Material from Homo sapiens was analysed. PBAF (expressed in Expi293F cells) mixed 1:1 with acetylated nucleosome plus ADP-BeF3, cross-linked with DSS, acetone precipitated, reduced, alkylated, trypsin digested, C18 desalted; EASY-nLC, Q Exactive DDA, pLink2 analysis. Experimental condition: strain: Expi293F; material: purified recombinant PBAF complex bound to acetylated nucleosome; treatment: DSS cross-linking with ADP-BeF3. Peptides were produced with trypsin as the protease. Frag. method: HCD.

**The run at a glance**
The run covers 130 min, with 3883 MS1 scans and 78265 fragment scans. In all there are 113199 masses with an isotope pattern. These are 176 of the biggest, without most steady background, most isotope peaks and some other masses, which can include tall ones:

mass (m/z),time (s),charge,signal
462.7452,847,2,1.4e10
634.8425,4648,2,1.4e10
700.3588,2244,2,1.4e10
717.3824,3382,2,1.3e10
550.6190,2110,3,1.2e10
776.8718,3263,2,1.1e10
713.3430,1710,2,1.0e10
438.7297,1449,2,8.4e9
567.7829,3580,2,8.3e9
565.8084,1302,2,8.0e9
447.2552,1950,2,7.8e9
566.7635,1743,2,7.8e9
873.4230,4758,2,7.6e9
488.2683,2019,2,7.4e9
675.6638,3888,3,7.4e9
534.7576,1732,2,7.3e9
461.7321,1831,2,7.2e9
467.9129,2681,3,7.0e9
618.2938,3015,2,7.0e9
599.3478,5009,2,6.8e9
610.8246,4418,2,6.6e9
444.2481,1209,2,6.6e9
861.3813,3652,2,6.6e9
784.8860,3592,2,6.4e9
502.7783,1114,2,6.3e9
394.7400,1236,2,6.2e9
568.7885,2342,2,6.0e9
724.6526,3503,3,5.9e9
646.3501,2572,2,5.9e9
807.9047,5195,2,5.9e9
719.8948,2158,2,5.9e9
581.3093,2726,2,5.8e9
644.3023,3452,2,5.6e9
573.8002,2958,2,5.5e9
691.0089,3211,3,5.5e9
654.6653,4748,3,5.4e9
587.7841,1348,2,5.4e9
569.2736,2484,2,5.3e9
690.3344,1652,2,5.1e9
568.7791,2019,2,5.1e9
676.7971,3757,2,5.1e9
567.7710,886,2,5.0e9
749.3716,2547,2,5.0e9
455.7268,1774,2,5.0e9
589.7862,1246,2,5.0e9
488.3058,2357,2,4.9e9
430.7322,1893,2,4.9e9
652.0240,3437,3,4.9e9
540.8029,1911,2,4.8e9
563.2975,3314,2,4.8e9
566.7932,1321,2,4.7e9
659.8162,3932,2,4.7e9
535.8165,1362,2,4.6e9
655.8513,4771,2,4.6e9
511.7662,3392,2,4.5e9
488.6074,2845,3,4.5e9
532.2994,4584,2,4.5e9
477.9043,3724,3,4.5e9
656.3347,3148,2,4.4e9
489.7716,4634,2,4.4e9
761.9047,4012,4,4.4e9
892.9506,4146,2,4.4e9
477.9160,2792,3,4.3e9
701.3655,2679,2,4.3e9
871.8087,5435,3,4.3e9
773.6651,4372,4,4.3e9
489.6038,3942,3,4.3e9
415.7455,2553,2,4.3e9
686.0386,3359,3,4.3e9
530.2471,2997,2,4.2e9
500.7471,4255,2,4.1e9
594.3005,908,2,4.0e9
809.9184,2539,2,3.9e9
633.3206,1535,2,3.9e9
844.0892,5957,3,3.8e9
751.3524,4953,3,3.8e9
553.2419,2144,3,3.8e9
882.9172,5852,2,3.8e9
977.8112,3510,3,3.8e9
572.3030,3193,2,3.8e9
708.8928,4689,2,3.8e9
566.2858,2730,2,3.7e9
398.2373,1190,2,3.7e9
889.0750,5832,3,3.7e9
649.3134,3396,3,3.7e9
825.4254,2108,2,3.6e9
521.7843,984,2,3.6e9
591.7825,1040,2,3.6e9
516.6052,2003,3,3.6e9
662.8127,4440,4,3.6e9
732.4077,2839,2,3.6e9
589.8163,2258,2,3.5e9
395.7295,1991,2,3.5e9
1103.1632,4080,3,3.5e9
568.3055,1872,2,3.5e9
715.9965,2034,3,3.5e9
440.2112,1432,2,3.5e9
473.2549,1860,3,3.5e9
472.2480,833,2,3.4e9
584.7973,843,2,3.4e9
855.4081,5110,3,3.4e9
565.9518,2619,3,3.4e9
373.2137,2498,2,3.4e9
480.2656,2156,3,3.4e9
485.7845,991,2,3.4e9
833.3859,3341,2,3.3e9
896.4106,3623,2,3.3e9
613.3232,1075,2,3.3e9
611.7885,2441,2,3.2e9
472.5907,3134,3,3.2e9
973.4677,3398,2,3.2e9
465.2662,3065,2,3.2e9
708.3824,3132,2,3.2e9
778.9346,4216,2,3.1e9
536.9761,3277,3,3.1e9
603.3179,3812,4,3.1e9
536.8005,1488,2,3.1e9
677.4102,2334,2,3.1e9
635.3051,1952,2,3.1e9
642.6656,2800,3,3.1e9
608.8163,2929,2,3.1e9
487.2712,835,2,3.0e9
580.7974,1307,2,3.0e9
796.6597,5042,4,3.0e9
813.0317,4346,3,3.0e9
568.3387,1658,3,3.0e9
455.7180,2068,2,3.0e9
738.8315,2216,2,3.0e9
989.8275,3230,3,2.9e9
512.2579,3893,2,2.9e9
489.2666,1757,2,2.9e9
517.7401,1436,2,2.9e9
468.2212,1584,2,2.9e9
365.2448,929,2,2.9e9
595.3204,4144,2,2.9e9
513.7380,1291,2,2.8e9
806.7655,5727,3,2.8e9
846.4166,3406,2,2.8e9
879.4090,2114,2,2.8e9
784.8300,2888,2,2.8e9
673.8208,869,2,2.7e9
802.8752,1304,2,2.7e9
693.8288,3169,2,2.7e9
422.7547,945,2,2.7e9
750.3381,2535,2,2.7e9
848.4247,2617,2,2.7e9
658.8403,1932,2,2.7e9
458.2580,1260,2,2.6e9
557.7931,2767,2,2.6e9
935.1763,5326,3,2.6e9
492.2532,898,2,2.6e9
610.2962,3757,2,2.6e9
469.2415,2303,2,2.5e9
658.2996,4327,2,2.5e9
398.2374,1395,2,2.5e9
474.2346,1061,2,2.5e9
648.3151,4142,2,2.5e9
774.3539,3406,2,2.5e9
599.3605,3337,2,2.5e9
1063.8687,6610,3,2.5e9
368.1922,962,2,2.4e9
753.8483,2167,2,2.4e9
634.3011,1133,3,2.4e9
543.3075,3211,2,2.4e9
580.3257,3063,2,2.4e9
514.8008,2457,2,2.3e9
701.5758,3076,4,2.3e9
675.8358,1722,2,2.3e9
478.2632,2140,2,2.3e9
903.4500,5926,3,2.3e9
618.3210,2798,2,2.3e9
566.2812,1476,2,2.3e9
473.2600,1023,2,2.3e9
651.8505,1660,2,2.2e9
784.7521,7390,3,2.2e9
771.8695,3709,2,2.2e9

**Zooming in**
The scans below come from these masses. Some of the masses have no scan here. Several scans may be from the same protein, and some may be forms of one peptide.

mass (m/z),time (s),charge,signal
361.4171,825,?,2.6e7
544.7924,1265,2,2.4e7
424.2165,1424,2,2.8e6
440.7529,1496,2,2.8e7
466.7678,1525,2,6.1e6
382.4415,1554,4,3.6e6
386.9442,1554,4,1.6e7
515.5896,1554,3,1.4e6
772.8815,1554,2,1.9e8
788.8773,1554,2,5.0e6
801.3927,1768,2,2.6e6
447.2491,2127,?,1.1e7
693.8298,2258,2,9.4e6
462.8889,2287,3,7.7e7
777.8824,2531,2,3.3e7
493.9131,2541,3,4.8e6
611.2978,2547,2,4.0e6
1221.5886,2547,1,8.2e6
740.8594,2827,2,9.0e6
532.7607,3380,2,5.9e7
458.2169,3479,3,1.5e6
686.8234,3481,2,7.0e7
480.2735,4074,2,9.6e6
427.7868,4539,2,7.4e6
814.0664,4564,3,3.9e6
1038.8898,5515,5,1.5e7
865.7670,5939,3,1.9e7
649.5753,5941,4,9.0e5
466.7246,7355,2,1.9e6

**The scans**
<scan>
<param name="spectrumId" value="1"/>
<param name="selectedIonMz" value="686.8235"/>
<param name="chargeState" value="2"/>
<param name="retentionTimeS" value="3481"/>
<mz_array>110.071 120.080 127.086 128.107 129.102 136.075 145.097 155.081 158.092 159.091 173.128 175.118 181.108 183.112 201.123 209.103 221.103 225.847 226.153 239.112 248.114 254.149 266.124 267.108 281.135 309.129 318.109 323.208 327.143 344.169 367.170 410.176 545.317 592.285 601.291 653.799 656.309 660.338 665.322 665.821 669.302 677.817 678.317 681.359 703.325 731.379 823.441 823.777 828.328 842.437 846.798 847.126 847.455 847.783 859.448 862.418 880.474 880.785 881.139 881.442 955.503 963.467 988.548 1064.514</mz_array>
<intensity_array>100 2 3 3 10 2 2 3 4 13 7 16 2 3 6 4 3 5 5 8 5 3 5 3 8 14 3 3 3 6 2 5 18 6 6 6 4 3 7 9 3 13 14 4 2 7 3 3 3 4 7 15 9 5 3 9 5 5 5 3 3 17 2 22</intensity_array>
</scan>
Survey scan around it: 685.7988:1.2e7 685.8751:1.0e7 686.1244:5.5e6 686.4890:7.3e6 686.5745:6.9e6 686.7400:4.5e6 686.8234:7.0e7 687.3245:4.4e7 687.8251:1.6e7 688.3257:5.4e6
Best match: [Carbamyl]-GAHTTMADALWR
Confidence in the match: high, 85%
From: Protein polybromo-1 (PBRM1, Q86U86)
Peak assignments: 175.118 y1; 545.317 y4; 660.338 y5; 731.379 y6; 862.418 y7; 963.467 y8; 1064.514 y9; 601.291 y10^2; 309.129 b3; 410.176 b4; 828.328 b8; 158.092 y1-17; 344.169 y2-17; 592.285 y10-18^2; 281.135 a3; 677.817 precursor-18^2; 181.108 AH-28 internal; 209.103 AH internal; 221.103 HT-18 internal; 239.112 HT internal; 318.109 MAD internal; 110.071 immonium H; 159.091 immonium W; 678.317 precursor-18^2 M+1

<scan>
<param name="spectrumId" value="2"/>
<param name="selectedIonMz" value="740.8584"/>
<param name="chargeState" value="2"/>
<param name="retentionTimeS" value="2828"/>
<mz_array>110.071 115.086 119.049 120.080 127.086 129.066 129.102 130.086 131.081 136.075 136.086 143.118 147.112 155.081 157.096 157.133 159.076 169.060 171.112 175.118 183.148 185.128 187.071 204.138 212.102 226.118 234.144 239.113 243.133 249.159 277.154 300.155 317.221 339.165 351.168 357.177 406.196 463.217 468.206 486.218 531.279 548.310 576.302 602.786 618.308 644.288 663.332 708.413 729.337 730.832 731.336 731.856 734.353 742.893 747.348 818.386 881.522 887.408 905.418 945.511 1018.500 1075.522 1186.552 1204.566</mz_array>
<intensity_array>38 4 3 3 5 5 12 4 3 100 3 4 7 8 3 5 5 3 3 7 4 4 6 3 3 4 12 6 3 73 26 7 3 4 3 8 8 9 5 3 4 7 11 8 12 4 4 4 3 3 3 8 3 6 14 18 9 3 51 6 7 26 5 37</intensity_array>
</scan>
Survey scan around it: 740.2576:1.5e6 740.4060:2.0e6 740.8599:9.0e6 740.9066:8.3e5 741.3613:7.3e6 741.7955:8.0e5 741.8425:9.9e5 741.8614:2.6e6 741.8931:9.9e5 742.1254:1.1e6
Best match: YIEGLSAESN[Ammonia-loss]SISK
Confidence in the match: moderate, 70%
From: Protein polybromo-1 (PBRM1, Q86U86), if the peptide is right
Peak assignments: 147.112 y1; 234.144 y2; 531.279 y5; 618.308 y6; 747.348 y7; 818.386 y8; 905.418 y9; 1018.500 y10; 1075.522 y11; 1204.566 y12; 602.786 y12^2; 277.154 b2; 406.196 b3; 463.217 b4; 576.302 b5; 663.332 b6; 129.102 y1-18; 130.086 y1-17; 729.337 y7-18; 887.408 y9-18; 1186.552 y12-18; 249.159 a2; 548.310 a5; 731.856 precursor-18^2; 131.081 SA-28 internal; 143.118 GL-28 internal; 159.076 SA internal; 169.060 EG-18 internal; 171.112 GL internal; 187.071 EG internal; 243.133 IE internal; 300.155 IEG internal; 136.075 immonium Y

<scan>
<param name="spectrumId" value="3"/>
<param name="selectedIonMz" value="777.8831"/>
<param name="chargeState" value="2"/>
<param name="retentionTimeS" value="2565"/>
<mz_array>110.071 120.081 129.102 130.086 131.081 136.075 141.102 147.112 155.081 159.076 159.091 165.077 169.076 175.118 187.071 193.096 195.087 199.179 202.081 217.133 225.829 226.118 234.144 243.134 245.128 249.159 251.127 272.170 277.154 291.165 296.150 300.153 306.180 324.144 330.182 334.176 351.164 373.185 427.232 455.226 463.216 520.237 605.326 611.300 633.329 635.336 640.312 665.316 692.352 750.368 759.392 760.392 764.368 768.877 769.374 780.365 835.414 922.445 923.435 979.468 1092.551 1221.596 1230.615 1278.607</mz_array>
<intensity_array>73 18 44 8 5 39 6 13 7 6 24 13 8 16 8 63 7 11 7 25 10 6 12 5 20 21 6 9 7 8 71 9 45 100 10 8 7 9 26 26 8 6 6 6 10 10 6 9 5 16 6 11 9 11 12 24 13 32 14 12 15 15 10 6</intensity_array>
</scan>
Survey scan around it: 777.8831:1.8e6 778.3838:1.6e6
Best match: [Carbamidomethyl]-YIEGLSAESNSISK
Confidence in the match: moderate, 70%
From: Protein polybromo-1 (PBRM1, Q86U86), if the peptide is right
Peak assignments: 147.112 y1; 234.144 y2; 635.336 y6; 764.368 y7; 835.414 y8; 922.445 y9; 1092.551 y11; 1221.596 y12; 611.300 y12^2; 334.176 b2; 463.216 b3; 520.237 b4; 633.329 b5; 129.102 y1-18; 130.086 y1-17; 193.096 a1; 306.180 a2; 605.326 a5; 768.877 precursor-18^2; 769.374 precursor-17^2; 300.153 IEG internal; 136.075 immonium Y

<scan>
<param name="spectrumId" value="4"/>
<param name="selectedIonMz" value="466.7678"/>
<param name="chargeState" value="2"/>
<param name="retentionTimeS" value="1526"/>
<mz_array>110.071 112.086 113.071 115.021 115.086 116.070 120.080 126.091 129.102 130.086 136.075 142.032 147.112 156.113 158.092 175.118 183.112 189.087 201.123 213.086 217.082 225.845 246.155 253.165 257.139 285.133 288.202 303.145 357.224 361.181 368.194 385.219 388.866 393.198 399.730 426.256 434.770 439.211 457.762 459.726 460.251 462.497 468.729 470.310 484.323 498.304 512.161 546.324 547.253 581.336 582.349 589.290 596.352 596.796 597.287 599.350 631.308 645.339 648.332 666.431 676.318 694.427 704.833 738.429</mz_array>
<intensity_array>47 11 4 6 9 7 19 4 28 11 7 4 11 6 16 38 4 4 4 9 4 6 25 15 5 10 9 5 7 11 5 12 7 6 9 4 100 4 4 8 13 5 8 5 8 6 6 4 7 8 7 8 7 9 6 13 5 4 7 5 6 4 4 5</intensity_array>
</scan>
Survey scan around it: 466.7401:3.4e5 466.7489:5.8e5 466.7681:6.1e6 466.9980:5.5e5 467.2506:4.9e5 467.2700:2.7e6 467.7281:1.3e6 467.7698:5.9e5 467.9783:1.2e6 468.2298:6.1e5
Best match: LRDLM[Oxidation]LR
Confidence in the match: high, 95%
From: Protein polybromo-1 (PBRM1, Q86U86)
Peak assignments: 175.118 y1; 288.202 y2; 385.219 b3; 498.304 b4; 645.339 b5; 158.092 y1-17; 484.323 y4-64; 599.350 y5-64; 253.165 b2-17; 368.194 b3-17; 581.336 b5-64; 694.427 b6-64; 357.224 a3; 470.310 a4; 434.770 precursor-64^2; 457.762 precursor-18^2; 112.086 immonium R-17

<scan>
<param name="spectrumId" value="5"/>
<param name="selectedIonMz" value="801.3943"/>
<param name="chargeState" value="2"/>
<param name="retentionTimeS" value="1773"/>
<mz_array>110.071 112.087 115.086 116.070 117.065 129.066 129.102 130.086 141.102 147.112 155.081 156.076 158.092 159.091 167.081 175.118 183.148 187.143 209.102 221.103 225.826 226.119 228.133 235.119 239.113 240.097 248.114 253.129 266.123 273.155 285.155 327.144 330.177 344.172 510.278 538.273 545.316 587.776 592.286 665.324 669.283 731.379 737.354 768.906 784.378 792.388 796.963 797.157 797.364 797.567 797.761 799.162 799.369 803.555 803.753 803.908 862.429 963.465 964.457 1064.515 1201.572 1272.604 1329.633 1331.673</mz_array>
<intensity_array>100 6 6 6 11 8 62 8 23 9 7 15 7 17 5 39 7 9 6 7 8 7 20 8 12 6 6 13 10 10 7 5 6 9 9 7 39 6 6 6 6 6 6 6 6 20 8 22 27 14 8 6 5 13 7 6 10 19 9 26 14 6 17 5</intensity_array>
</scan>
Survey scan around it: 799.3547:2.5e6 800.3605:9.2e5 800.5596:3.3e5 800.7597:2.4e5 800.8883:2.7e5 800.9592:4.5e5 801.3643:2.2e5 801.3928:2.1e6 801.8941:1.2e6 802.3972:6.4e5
Relative to scan 1, the neutral mass is about 229.14 Da heavier. Recurring here: that scan's y1, y4, y6, y7, y8 and y9. Shifted by that mass: that scan's b3 to 538.273 (b5 here).
Best match: [Carbamidomethyl]-SKGAHTTMADALWR
Confidence in the match: low, 50%
Other possibilities: SK[Carbamidomethyl]GAHTTMADALWR - very low, 20%
The doubt is over which residue is modified.
From: Protein polybromo-1 (PBRM1, Q86U86), if the peptide is right
Peak assignments for the leading candidate: 175.118 y1; 545.316 y4; 731.379 y6; 862.429 y7; 963.465 y8; 1064.515 y9; 1201.572 y10; 1272.604 y11; 1329.633 y12; 665.324 y12^2; 273.155 b2; 330.177 b3; 538.273 b5; 158.092 y1-17; 344.172 y2-17; 592.286 y10-18^2; 117.065 a1; 510.278 a5; 792.388 precursor-18^2; 129.066 GA internal; 209.102 AH internal; 221.103 HT-18 internal; 239.113 HT internal; 266.123 GAH internal; 110.071 immonium H; 112.087 immonium R-17; 159.091 immonium W

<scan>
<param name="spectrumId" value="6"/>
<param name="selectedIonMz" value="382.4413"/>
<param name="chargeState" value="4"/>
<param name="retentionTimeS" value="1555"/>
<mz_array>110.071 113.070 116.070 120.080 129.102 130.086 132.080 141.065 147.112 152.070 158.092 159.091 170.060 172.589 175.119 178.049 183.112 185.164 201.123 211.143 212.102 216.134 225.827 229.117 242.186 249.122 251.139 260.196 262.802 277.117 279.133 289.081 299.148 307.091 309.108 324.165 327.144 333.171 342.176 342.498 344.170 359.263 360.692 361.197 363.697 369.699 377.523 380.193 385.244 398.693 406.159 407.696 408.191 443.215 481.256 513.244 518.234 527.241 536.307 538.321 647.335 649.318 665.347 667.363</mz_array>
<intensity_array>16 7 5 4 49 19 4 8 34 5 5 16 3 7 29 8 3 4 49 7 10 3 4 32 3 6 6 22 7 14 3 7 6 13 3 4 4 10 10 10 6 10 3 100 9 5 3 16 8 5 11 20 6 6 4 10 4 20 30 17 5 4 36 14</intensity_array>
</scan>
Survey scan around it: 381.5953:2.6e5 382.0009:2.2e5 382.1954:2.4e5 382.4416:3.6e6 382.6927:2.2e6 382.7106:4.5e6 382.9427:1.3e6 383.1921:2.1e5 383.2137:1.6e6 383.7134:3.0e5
Best match: no reliable match

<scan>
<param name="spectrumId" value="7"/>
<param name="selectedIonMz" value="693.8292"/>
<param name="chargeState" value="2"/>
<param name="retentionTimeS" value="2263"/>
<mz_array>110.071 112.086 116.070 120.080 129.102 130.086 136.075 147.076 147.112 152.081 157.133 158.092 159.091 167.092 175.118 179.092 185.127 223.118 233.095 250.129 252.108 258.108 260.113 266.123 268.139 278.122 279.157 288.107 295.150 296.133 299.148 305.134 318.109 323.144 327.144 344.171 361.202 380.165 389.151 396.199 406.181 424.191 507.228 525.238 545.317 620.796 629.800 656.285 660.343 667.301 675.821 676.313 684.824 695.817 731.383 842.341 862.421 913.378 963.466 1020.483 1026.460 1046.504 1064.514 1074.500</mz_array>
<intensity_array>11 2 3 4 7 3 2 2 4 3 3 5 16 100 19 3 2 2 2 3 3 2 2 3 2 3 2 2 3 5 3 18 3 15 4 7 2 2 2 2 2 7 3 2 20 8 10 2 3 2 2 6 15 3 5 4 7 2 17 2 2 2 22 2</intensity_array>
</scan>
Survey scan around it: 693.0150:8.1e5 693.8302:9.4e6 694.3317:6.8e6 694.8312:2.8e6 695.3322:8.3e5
Against scan 1, this peptide measures about 14.01 Da heavier. Shared peaks include that scan's y1, y4, y5, y6, y7, y8 and y9. Moved by the same mass: that scan's b3 to 323.144, b4 to 424.191, b8 to 842.341.
Best match: GAH[Carbamidomethyl]TTMADALWR
Confidence in the match: high, 85%
From: Protein polybromo-1 (PBRM1, Q86U86)
Peak assignments: 175.118 y1; 545.317 y4; 660.343 y5; 731.383 y6; 862.421 y7; 963.466 y8; 1064.514 y9; 629.800 y10^2; 323.144 b3; 424.191 b4; 525.238 b5; 656.285 b6; 842.341 b8; 913.378 b9; 1026.460 b10; 158.092 y1-17; 344.171 y2-17; 1046.504 y9-18; 620.796 y10-18^2; 305.134 b3-18; 406.181 b4-18; 507.228 b5-18; 295.150 a3; 396.199 a4; 684.824 precursor-18^2; 157.133 AL-28 internal; 185.127 AL internal; 233.095 TM internal; 258.108 ADA internal; 266.123 AH[Carbamidomethyl] internal; 268.139 H[Carbamidomethyl]T-28 internal; 278.122 H[Carbamidomethyl]T-18 internal; 296.133 H[Carbamidomethyl]T internal; 318.109 MAD internal; 110.071 immonium H; 112.086 immonium R-17; 159.091 immonium W

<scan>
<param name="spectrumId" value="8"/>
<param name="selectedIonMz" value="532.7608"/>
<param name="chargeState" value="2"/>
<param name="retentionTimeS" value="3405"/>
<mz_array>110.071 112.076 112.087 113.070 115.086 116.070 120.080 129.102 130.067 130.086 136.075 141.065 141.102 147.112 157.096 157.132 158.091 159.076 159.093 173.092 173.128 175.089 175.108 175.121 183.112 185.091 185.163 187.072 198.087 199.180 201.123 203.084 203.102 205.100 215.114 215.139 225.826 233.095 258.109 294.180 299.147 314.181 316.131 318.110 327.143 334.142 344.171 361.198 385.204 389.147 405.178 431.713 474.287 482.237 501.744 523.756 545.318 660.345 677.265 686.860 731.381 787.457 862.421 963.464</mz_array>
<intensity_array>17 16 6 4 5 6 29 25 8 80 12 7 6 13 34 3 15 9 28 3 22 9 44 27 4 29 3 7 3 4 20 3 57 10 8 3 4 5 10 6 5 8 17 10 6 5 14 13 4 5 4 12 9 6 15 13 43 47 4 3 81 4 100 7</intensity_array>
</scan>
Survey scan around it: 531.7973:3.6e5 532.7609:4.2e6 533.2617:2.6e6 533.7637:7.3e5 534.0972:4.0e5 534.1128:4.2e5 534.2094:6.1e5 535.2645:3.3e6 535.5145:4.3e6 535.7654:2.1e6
Compared with scan 7, this peptide measures about 322.14 Da lighter. Shared peaks include scan 7's y1, y4, y5, y6, y7 and y8. Shifted by that mass: scan 7's b5 to 203.102 (b2 here), b6 to 334.142 (b3 here).
Best match: TTMADALWR
Confidence in the match: very high, 99%
From: Protein polybromo-1 (PBRM1, Q86U86)
Peak assignments: 175.121 y1; 361.198 y2; 474.287 y3; 545.318 y4; 660.345 y5; 731.381 y6; 862.421 y7; 431.713 y7^2; 963.464 y8; 482.237 y8^2; 203.102 b2; 334.142 b3; 405.178 b4; 158.091 y1-17; 344.171 y2-17; 185.091 b2-18; 316.131 b3-18; 175.108 a2; 523.756 precursor-18^2; 159.076 AD-28 internal; 175.089 MA-28 internal; 187.072 AD internal; 203.084 MA internal; 205.100 TM-28 internal; 233.095 TM internal; 258.109 ADA internal; 318.110 MAD internal; 389.147 MADA internal; 112.087 immonium R-17; 159.093 immonium W

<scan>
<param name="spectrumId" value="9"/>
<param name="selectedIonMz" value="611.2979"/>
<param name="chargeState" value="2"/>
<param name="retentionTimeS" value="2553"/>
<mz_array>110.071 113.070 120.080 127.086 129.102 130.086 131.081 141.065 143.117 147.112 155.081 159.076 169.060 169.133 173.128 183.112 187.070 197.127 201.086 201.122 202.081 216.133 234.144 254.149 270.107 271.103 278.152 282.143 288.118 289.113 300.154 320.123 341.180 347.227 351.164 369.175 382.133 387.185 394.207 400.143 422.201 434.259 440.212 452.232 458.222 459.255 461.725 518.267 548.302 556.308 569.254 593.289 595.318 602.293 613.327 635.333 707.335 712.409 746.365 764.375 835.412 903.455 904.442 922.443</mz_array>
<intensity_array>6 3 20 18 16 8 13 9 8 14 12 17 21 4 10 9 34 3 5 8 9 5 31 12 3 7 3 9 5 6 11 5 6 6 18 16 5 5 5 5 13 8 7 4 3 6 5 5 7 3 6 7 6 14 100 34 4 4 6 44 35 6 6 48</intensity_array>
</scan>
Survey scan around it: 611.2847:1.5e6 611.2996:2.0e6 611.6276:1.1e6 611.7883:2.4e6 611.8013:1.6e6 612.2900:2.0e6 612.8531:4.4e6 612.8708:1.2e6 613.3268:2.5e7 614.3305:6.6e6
Best match: EGLSAESNSISK
Confidence in the match: very high, 99%
From: Protein polybromo-1 (PBRM1, Q86U86)
Peak assignments: 147.112 y1; 234.144 y2; 347.227 y3; 434.259 y4; 548.302 y5; 635.333 y6; 764.375 y7; 835.412 y8; 922.443 y9; 461.725 y9^2; 518.267 y10^2; 187.070 b2; 300.154 b3; 387.185 b4; 458.222 b5; 129.102 y1-18; 130.086 y1-17; 216.133 y2-18; 746.365 y7-18; 169.060 b2-18; 282.143 b3-18; 369.175 b4-18; 440.212 b5-18; 569.254 b6-18; 159.076 a2; 602.293 precursor-18^2; 173.128 LS-28 internal; 183.112 LS-18 internal; 201.086 AE internal; 201.122 LS internal; 202.081 SN internal; 270.107 SAE-18 internal; 271.103 SNS-18 internal; 288.118 SAE internal; 289.113 SNS internal

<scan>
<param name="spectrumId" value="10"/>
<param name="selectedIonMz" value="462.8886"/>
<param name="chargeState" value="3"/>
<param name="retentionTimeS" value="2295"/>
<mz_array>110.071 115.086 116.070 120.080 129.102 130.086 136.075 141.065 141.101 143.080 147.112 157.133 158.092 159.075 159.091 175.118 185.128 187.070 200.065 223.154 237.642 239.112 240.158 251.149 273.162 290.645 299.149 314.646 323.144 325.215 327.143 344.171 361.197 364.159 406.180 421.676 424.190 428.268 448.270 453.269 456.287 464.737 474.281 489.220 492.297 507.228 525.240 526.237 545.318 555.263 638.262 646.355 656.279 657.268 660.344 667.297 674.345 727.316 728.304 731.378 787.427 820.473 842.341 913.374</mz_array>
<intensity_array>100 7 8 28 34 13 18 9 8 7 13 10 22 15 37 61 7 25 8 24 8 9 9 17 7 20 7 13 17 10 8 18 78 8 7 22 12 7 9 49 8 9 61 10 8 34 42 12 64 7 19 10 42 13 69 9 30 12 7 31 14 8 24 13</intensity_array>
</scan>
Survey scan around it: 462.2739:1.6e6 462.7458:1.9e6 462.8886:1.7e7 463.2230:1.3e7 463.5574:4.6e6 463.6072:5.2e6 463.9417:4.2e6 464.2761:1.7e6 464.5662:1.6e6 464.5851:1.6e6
The same neutral mass as scan 7, in a different charge state. A modification may sit on another residue here, which would move the fragments between the two sites. The peaks in common include scan 7's b5, b6, b8, b9, y1, y4, y5 and y6.
Best match: [Carbamidomethyl]-GAHTTMADALWR
Confidence in the match: low, 60%
Other possibilities: GAH[Carbamidomethyl]TTMADALWR - very low, 10%
The doubt is over which residue is modified.
From: Protein polybromo-1 (PBRM1, Q86U86), if the peptide is right
Peak assignments for the leading candidate: 175.118 y1; 361.197 y2; 474.281 y3; 237.642 y3^2; 545.318 y4; 273.162 y4^2; 660.344 y5; 731.378 y6; 323.144 b3; 424.190 b4; 525.240 b5; 656.279 b6; 727.316 b7; 364.159 b7^2; 842.341 b8; 421.676 b8^2; 913.374 b9; 344.171 y2-17; 406.180 b4-18; 507.228 b5-18; 638.262 b6-18; 158.092 a2; 157.133 AL-28 internal; 159.075 AD-28 internal; 185.128 AL internal; 187.070 AD internal; 239.112 HT internal; 110.071 immonium H; 159.091 immonium W

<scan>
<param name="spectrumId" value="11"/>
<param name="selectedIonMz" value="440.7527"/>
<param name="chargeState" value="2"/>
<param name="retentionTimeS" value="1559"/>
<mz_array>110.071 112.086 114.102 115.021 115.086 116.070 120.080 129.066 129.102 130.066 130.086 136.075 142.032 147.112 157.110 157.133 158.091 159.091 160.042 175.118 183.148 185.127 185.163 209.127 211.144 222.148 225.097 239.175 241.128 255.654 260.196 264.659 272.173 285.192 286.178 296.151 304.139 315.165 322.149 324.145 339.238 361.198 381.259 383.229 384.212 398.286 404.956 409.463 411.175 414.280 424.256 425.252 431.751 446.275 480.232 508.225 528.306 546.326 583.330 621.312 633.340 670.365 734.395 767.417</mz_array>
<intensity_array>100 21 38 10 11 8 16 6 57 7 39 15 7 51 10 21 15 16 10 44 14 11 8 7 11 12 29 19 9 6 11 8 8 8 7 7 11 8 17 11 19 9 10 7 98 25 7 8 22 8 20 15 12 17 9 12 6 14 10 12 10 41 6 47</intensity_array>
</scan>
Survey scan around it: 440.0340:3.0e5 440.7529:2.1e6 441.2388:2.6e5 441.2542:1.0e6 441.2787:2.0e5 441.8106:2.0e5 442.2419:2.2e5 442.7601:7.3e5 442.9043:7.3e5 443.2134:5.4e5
Best match: LPSHWLK
Confidence in the match: very high, 99%
From: Protein polybromo-1 (PBRM1, Q86U86)
Peak assignments: 147.112 y1; 260.196 y2; 446.275 y3; 583.330 y4; 670.365 y5; 767.417 y6; 384.212 y6^2; 211.144 b2; 621.312 b5; 734.395 b6; 129.102 y1-18; 130.086 y1-17; 183.148 a2; 431.751 precursor-18^2; 225.097 SH internal; 296.151 HW-28 internal; 304.139 PSH-18 internal; 322.149 PSH internal; 324.145 HW internal; 411.175 SHW internal; 508.225 PSHW internal; 110.071 immonium H; 159.091 immonium W

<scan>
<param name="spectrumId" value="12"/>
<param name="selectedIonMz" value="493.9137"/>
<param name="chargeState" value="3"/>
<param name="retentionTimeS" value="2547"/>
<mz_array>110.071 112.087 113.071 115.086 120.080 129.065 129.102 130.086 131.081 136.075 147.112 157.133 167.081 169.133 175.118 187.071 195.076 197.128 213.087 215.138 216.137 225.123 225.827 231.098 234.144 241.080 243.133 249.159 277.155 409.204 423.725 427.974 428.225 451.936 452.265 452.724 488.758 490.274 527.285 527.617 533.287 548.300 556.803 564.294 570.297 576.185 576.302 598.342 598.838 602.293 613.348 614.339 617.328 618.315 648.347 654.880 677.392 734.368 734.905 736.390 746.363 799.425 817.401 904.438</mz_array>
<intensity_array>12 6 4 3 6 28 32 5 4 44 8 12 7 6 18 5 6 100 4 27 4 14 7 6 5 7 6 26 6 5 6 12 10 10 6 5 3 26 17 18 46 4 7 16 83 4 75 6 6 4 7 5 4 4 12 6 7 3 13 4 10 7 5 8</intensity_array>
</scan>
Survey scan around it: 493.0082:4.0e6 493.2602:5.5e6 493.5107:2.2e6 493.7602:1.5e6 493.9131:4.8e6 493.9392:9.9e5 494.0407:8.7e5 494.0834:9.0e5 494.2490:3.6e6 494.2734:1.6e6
Relative to scan 9, the neutral mass is about 258.14 Da heavier. Recurring here: that scan's y1, y2 and y5.
Best match: YIEGLSAES[Dehydrated]NSISK
Confidence in the match: low, 55%
Other possibilities: YIEGLSAE[Dehydrated]SNSISK - very low, 30%
The doubt is over which residue is modified.
From: Protein polybromo-1 (PBRM1, Q86U86)
Peak assignments for the leading candidate: 147.112 y1; 234.144 y2; 548.300 y5; 617.328 y6; 746.363 y7; 817.401 y8; 409.204 y8^2; 904.438 y9; 452.724 y9^2; 602.293 y12^2; 277.155 b2; 576.302 b5; 734.368 b7; 129.102 y1-18; 130.086 y1-17; 249.159 a2; 136.075 immonium Y

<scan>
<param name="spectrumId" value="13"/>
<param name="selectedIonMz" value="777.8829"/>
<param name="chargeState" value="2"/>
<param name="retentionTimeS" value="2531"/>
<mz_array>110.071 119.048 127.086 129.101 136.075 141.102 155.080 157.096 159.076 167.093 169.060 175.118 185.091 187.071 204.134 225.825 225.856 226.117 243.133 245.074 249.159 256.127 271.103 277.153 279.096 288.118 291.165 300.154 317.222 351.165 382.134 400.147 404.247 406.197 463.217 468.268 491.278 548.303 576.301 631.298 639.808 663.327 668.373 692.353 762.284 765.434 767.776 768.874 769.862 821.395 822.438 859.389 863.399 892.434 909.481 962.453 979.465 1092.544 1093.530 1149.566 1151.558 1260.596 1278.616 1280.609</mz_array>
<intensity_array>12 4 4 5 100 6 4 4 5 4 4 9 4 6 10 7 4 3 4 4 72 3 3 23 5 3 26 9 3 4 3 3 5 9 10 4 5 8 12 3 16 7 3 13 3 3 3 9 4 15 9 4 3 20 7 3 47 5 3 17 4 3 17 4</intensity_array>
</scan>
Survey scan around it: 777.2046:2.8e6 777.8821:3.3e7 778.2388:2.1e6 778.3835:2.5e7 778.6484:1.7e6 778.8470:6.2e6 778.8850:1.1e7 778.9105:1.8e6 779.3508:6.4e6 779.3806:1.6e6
Best match: unassigned

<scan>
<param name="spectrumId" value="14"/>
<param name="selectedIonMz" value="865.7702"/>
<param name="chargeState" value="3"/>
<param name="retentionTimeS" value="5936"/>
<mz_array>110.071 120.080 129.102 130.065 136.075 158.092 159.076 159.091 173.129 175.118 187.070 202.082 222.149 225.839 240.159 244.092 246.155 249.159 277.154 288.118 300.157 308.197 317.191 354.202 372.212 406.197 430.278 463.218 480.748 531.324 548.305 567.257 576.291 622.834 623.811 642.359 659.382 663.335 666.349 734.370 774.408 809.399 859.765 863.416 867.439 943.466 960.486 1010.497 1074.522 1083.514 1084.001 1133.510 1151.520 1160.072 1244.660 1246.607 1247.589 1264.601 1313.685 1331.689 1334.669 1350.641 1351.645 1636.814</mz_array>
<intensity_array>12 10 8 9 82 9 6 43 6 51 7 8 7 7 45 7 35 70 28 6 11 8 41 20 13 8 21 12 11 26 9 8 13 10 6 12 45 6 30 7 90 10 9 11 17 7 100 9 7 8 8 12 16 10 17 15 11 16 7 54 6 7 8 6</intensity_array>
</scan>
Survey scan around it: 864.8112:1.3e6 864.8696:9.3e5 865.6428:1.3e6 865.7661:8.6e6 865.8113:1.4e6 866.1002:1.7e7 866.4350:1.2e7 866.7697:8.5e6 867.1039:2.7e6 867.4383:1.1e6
Best match: YIEGLSAESNSISKWDQTLAARR
Confidence in the match: very high, 99%
From: Protein polybromo-1 (PBRM1, Q86U86)
Peak assignments: 175.118 y1; 1010.497 y18^2; 1160.072 y21^2; 277.154 b2; 406.197 b3; 463.218 b4; 663.335 b6; 734.370 b7; 863.416 b8; 1151.520 b11; 1264.601 b12; 1351.645 b13; 158.092 y1-17; 1313.685 y11-18; 1133.510 b11-18; 1246.607 b12-18; 1247.589 b12-17; 249.159 a2; 859.765 precursor-18^3; 288.118 SAE internal; 300.157 IEG internal; 136.075 immonium Y; 159.091 immonium W

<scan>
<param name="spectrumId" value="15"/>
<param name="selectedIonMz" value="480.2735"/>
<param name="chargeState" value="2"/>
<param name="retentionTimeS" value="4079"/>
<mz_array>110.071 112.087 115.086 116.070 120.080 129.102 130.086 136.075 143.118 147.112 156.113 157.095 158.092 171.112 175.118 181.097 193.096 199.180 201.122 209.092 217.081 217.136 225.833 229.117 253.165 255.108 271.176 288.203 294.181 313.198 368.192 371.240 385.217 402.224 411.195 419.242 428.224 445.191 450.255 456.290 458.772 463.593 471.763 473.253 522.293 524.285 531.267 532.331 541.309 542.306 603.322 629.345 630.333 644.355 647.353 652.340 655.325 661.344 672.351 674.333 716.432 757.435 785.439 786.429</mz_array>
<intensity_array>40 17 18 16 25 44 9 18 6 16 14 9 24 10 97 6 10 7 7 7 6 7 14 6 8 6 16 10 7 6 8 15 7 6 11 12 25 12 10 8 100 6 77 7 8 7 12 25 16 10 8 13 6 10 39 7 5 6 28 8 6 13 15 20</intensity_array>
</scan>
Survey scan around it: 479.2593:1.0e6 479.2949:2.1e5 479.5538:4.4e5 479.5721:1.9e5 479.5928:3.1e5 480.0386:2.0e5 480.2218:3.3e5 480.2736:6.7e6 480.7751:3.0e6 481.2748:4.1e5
Compared with scan 4, this peptide measures about 27.01 Da heavier. Shared peaks include that scan's y1 and y2. Moved by the same mass: scan 4's b5 to 672.351.
Best match: [Carbamyl]-LRDLMLR
Confidence in the match: high, 90%
From: Protein polybromo-1 (PBRM1, Q86U86)
Peak assignments: 175.118 y1; 288.203 y2; 419.242 y3; 532.331 y4; 647.353 y5; 402.224 y6^2; 157.095 b1; 313.198 b2; 428.224 b3; 541.309 b4; 672.351 b5; 785.439 b6; 158.092 y1-17; 271.176 y2-17; 629.345 y5-18; 630.333 y5-17; 786.429 y6-17; 411.195 b3-17; 524.285 b4-17; 655.325 b5-17; 129.102 a1; 644.355 a5; 757.435 a6; 471.763 precursor-17^2; 201.122 DL-28 internal; 229.117 DL internal; 385.217 RDL internal; 112.087 immonium R-17

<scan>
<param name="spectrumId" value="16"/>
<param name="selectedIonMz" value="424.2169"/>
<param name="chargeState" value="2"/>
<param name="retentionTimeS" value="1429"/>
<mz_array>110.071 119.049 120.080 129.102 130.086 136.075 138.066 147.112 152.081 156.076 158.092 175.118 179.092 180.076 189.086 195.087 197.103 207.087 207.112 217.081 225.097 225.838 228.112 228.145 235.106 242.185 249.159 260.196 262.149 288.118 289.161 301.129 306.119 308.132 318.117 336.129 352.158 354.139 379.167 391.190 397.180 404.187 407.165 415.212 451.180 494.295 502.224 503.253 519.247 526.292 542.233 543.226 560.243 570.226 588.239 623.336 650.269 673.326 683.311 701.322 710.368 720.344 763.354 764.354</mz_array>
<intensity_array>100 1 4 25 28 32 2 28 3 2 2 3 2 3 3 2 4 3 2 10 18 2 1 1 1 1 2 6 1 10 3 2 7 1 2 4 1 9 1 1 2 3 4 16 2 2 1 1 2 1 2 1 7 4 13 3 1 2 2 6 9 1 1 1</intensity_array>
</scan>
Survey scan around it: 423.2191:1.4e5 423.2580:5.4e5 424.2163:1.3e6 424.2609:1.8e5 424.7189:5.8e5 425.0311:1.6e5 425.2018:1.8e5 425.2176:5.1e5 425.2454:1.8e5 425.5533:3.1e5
Best match: HSEAYLK
Confidence in the match: very high, 98%
From: Protein polybromo-1 (PBRM1, Q86U86)
Peak assignments: 147.112 y1; 260.196 y2; 494.295 y4; 623.336 y5; 710.368 y6; 225.097 b2; 354.139 b3; 588.239 b5; 701.322 b6; 129.102 y1-18; 130.086 y1-17; 242.185 y2-18; 207.087 b2-18; 336.129 b3-18; 407.165 b4-18; 570.226 b5-18; 683.311 b6-18; 197.103 a2; 560.243 a5; 673.326 a6; 415.212 precursor-18^2; 189.086 SE-28 internal; 207.112 AY-28 internal; 217.081 SE internal; 235.106 AY internal; 288.118 SEA internal; 451.180 SEAY internal; 110.071 immonium H; 136.075 immonium Y

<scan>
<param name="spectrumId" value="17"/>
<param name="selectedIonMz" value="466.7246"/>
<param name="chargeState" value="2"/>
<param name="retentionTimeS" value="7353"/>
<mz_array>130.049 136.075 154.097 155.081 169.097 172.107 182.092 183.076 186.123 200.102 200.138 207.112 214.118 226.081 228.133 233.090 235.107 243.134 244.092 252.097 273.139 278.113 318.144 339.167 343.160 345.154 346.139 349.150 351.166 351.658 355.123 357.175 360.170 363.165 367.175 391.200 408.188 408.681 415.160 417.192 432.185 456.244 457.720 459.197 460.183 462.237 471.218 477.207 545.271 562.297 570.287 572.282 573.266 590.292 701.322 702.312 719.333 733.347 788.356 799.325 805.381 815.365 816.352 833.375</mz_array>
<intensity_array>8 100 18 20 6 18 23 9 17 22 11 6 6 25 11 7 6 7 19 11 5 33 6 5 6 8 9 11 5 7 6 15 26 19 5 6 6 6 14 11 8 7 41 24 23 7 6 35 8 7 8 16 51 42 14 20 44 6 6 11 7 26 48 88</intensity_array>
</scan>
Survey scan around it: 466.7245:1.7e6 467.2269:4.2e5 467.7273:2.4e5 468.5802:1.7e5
Best match: no reliable match

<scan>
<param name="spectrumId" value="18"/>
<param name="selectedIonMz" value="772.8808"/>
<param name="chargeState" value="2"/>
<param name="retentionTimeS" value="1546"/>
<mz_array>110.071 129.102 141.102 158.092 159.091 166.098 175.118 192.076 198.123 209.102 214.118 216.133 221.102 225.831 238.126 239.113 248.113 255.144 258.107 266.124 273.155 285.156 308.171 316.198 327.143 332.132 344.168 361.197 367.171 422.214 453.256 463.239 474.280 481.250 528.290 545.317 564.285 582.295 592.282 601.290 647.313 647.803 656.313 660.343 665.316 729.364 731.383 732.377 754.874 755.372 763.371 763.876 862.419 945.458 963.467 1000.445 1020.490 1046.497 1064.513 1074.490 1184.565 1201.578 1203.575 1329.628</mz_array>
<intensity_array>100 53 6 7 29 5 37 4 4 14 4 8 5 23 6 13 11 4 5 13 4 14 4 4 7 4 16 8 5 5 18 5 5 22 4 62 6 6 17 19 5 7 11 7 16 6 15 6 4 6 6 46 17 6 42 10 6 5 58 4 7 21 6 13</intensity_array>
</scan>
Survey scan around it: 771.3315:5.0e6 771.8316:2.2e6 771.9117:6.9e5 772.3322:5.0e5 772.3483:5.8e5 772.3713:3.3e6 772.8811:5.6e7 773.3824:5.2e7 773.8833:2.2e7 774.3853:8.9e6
Against scan 7, this peptide measures about 158.10 Da heavier. The peaks in common include that scan's y1, y4, y5, y6, y7, y8 and y9. Shifted by that mass: scan 7's b3 to 481.250 (b5 here), b4 to 582.295 (b6 here), b8 to 1000.445 (b10 here), b10 to 1184.565 (b12 here).
Best match: SKGAHTTMADALWR
Confidence in the match: very high, 99%
From: Protein polybromo-1 (PBRM1, Q86U86)
Peak assignments: 175.118 y1; 361.197 y2; 474.280 y3; 545.317 y4; 660.343 y5; 731.383 y6; 862.419 y7; 963.467 y8; 1064.513 y9; 1201.578 y10; 601.290 y10^2; 1329.628 y12; 665.316 y12^2; 729.364 y13^2; 216.133 b2; 273.155 b3; 481.250 b5; 582.295 b6; 1000.445 b10; 1184.565 b12; 158.092 y1-17; 344.168 y2-17; 528.290 y4-17; 945.458 y8-18; 1046.497 y9-18; 592.282 y10-18^2; 656.313 y12-18^2; 198.123 b2-18; 255.144 b3-18; 463.239 b5-18; 564.285 b6-18; 453.256 a5; 763.876 precursor-18^2; 209.102 AH internal; 221.102 HT-18 internal; 239.113 HT internal; 258.107 ADA internal; 266.124 GAH internal; 367.171 GAHT internal; 110.071 immonium H; 159.091 immonium W

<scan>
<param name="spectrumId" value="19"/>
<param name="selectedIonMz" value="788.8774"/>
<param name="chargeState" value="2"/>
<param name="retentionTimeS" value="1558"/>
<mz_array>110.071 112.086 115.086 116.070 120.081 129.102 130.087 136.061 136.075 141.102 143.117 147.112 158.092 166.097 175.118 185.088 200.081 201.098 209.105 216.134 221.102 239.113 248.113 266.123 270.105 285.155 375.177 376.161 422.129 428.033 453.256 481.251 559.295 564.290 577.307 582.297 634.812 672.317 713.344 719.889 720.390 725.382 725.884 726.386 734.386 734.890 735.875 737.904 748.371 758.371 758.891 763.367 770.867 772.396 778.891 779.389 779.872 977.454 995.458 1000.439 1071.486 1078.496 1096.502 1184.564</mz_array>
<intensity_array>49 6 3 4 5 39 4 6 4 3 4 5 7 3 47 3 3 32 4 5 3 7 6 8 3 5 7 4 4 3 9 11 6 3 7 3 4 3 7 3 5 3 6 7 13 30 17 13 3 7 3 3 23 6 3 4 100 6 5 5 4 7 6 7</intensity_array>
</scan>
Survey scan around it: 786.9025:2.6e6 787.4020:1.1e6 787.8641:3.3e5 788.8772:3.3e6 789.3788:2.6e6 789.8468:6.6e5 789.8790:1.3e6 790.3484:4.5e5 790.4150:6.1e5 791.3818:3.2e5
Compared with scan 18, this peptide measures about 31.99 Da heavier. The peaks in common include that scan's b2, b5, b6, b10, b12 and y1. Moved by the same mass: that scan's y4 to 577.307, y6 to 763.367, y8 to 995.458, y9 to 1096.502.
Best match: SKGAHTTMADALW[Dioxidation]R
Confidence in the match: high, 90%
From: Protein polybromo-1 (PBRM1, Q86U86)
Peak assignments: 175.118 y1; 577.307 y4; 763.367 y6; 995.458 y8; 1096.502 y9; 216.134 b2; 481.251 b5; 582.297 b6; 1000.439 b10; 1071.486 b11; 1184.564 b12; 158.092 y1-17; 375.177 y2-18; 376.161 y2-17; 559.295 y4-18; 977.454 y8-18; 1078.496 y9-18; 672.317 y12-18^2; 564.290 b6-18; 453.256 a5; 779.872 precursor-18^2; 209.105 AH internal; 221.102 HT-18 internal; 239.113 HT internal; 266.123 GAH internal; 110.071 immonium H; 112.086 immonium R-17

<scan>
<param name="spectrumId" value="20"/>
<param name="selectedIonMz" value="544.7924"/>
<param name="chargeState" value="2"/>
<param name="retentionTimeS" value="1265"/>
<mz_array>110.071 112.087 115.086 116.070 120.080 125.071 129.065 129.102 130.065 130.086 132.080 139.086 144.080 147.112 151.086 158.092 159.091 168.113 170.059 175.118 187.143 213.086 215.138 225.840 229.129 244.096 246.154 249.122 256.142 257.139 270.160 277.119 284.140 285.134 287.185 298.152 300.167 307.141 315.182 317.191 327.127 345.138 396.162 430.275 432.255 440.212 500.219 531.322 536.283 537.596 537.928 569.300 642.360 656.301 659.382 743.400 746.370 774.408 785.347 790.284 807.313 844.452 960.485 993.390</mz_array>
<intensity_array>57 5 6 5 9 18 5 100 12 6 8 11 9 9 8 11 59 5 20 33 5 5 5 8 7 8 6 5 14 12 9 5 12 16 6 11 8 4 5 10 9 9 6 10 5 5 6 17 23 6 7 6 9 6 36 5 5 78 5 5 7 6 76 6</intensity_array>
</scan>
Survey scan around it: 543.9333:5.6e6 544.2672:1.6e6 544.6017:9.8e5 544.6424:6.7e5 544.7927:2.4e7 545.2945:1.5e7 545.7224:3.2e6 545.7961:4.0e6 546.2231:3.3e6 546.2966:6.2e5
Best match: KWDQTLAAR
Confidence in the match: very high, 99%
From: Protein polybromo-1 (PBRM1, Q86U86)
Peak assignments: 175.118 y1; 246.154 y2; 317.191 y3; 430.275 y4; 531.322 y5; 659.382 y6; 774.408 y7; 960.485 y8; 315.182 b2; 158.092 y1-17; 229.129 y2-17; 300.167 y3-17; 642.360 y6-17; 298.152 b2-17; 287.185 a2; 536.283 precursor-17^2; 187.143 TL-28 internal; 215.138 TL internal; 327.127 DQT-18 internal; 345.138 DQT internal; 112.087 immonium R-17; 159.091 immonium W

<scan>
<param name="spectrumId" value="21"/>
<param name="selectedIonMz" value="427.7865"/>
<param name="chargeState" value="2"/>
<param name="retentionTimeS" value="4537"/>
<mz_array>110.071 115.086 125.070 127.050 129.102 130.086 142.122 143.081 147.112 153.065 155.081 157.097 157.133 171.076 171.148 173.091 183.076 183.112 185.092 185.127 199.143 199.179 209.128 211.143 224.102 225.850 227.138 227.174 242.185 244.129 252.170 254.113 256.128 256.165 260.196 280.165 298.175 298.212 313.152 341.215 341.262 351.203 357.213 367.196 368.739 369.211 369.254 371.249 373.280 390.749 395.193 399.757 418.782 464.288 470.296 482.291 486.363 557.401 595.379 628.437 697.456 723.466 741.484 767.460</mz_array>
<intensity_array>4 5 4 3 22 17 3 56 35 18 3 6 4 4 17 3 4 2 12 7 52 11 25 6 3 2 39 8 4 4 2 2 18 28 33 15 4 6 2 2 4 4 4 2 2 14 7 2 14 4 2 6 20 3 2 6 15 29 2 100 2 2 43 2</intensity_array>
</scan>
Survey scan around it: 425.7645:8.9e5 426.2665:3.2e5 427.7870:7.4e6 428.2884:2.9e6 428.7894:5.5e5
Best match: GTPILILK
Confidence in the match: high, 95%
From: BPI fold-containing family B member 3 (BPIFB3, P59826)
Peak assignments: 147.112 y1; 260.196 y2; 373.280 y3; 486.363 y4; 256.128 b3; 369.211 b4; 482.291 b5; 595.379 b6; 129.102 y1-18; 130.086 y1-17; 242.185 y2-18; 351.203 b4-18; 464.288 b5-18; 341.215 a4; 418.782 precursor-18^2

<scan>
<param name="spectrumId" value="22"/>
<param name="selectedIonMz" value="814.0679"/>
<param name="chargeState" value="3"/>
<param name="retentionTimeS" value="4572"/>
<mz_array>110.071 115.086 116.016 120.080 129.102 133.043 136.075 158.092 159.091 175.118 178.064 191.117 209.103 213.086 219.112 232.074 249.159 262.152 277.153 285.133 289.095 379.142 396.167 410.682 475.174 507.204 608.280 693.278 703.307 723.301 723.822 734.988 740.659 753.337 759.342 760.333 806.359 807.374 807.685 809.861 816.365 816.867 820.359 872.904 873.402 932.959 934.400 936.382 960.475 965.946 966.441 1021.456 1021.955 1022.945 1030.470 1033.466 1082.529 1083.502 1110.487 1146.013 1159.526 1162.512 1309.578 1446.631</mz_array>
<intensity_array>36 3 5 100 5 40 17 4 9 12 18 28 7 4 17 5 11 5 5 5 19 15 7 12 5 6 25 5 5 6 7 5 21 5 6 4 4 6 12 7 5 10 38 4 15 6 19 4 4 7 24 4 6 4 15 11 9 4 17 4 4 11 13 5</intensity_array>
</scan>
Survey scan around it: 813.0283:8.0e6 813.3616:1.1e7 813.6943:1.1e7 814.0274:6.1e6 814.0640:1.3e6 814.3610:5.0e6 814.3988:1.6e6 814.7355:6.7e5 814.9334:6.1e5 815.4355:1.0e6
Best match: unknown

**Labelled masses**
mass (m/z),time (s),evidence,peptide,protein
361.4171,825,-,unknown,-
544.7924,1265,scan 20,KWDQTLAAR,PBRM1
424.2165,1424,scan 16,HSEAYLK,PBRM1
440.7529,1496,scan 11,LPSHWLK,PBRM1
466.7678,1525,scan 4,LRDLM[Oxidation]LR,PBRM1
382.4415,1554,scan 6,unknown,-
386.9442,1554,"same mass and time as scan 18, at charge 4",SKGAHTTMADALWR,PBRM1
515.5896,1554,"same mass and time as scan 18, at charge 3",SKGAHTTMADALWR,PBRM1
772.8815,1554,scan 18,SKGAHTTMADALWR,PBRM1
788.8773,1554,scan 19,SKGAHTTMADALW[Dioxidation]R,PBRM1
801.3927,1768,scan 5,[Carbamidomethyl]-SKGAHTTMADALWR (uncertain),"PBRM1, if the peptide is right"
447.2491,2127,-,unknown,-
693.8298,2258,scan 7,GAH[Carbamidomethyl]TTMADALWR,PBRM1
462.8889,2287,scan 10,[Carbamidomethyl]-GAHTTMADALWR (uncertain),"PBRM1, if the peptide is right"
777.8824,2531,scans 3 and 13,[Carbamidomethyl]-YIEGLSAESNSISK (uncertain),"PBRM1, if the peptide is right"
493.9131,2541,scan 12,YIEGLSAES[Dehydrated]NSISK (site uncertain),PBRM1
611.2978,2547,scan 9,EGLSAESNSISK,PBRM1
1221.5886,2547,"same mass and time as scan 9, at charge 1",EGLSAESNSISK,PBRM1
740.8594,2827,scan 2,YIEGLSAESN[Ammonia-loss]SISK (uncertain),"PBRM1, if the peptide is right"
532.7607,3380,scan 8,TTMADALWR,PBRM1
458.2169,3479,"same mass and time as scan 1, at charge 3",[Carbamyl]-GAHTTMADALWR,PBRM1
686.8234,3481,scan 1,[Carbamyl]-GAHTTMADALWR,PBRM1
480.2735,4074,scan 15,[Carbamyl]-LRDLMLR,PBRM1
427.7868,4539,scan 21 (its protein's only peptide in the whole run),GTPILILK,BPIFB3 (rests on one peptide)
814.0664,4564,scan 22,unknown,-
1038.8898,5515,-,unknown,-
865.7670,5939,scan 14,YIEGLSAESNSISKWDQTLAARR,PBRM1
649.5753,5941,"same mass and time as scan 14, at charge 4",YIEGLSAESNSISKWDQTLAARR,PBRM1
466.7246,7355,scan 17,unknown,-

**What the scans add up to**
- Scans 1, 4, 7, 8, 9, 11, 12, 14, 15, 16, 18, 19 and 20: 10 peptides of Protein polybromo-1 (PBRM1, Q86U86). These scans cover residues 1606-1635 and 1648-1675 of its 1689 residues. Scans 2, 3, 5 and 10 may belong here too.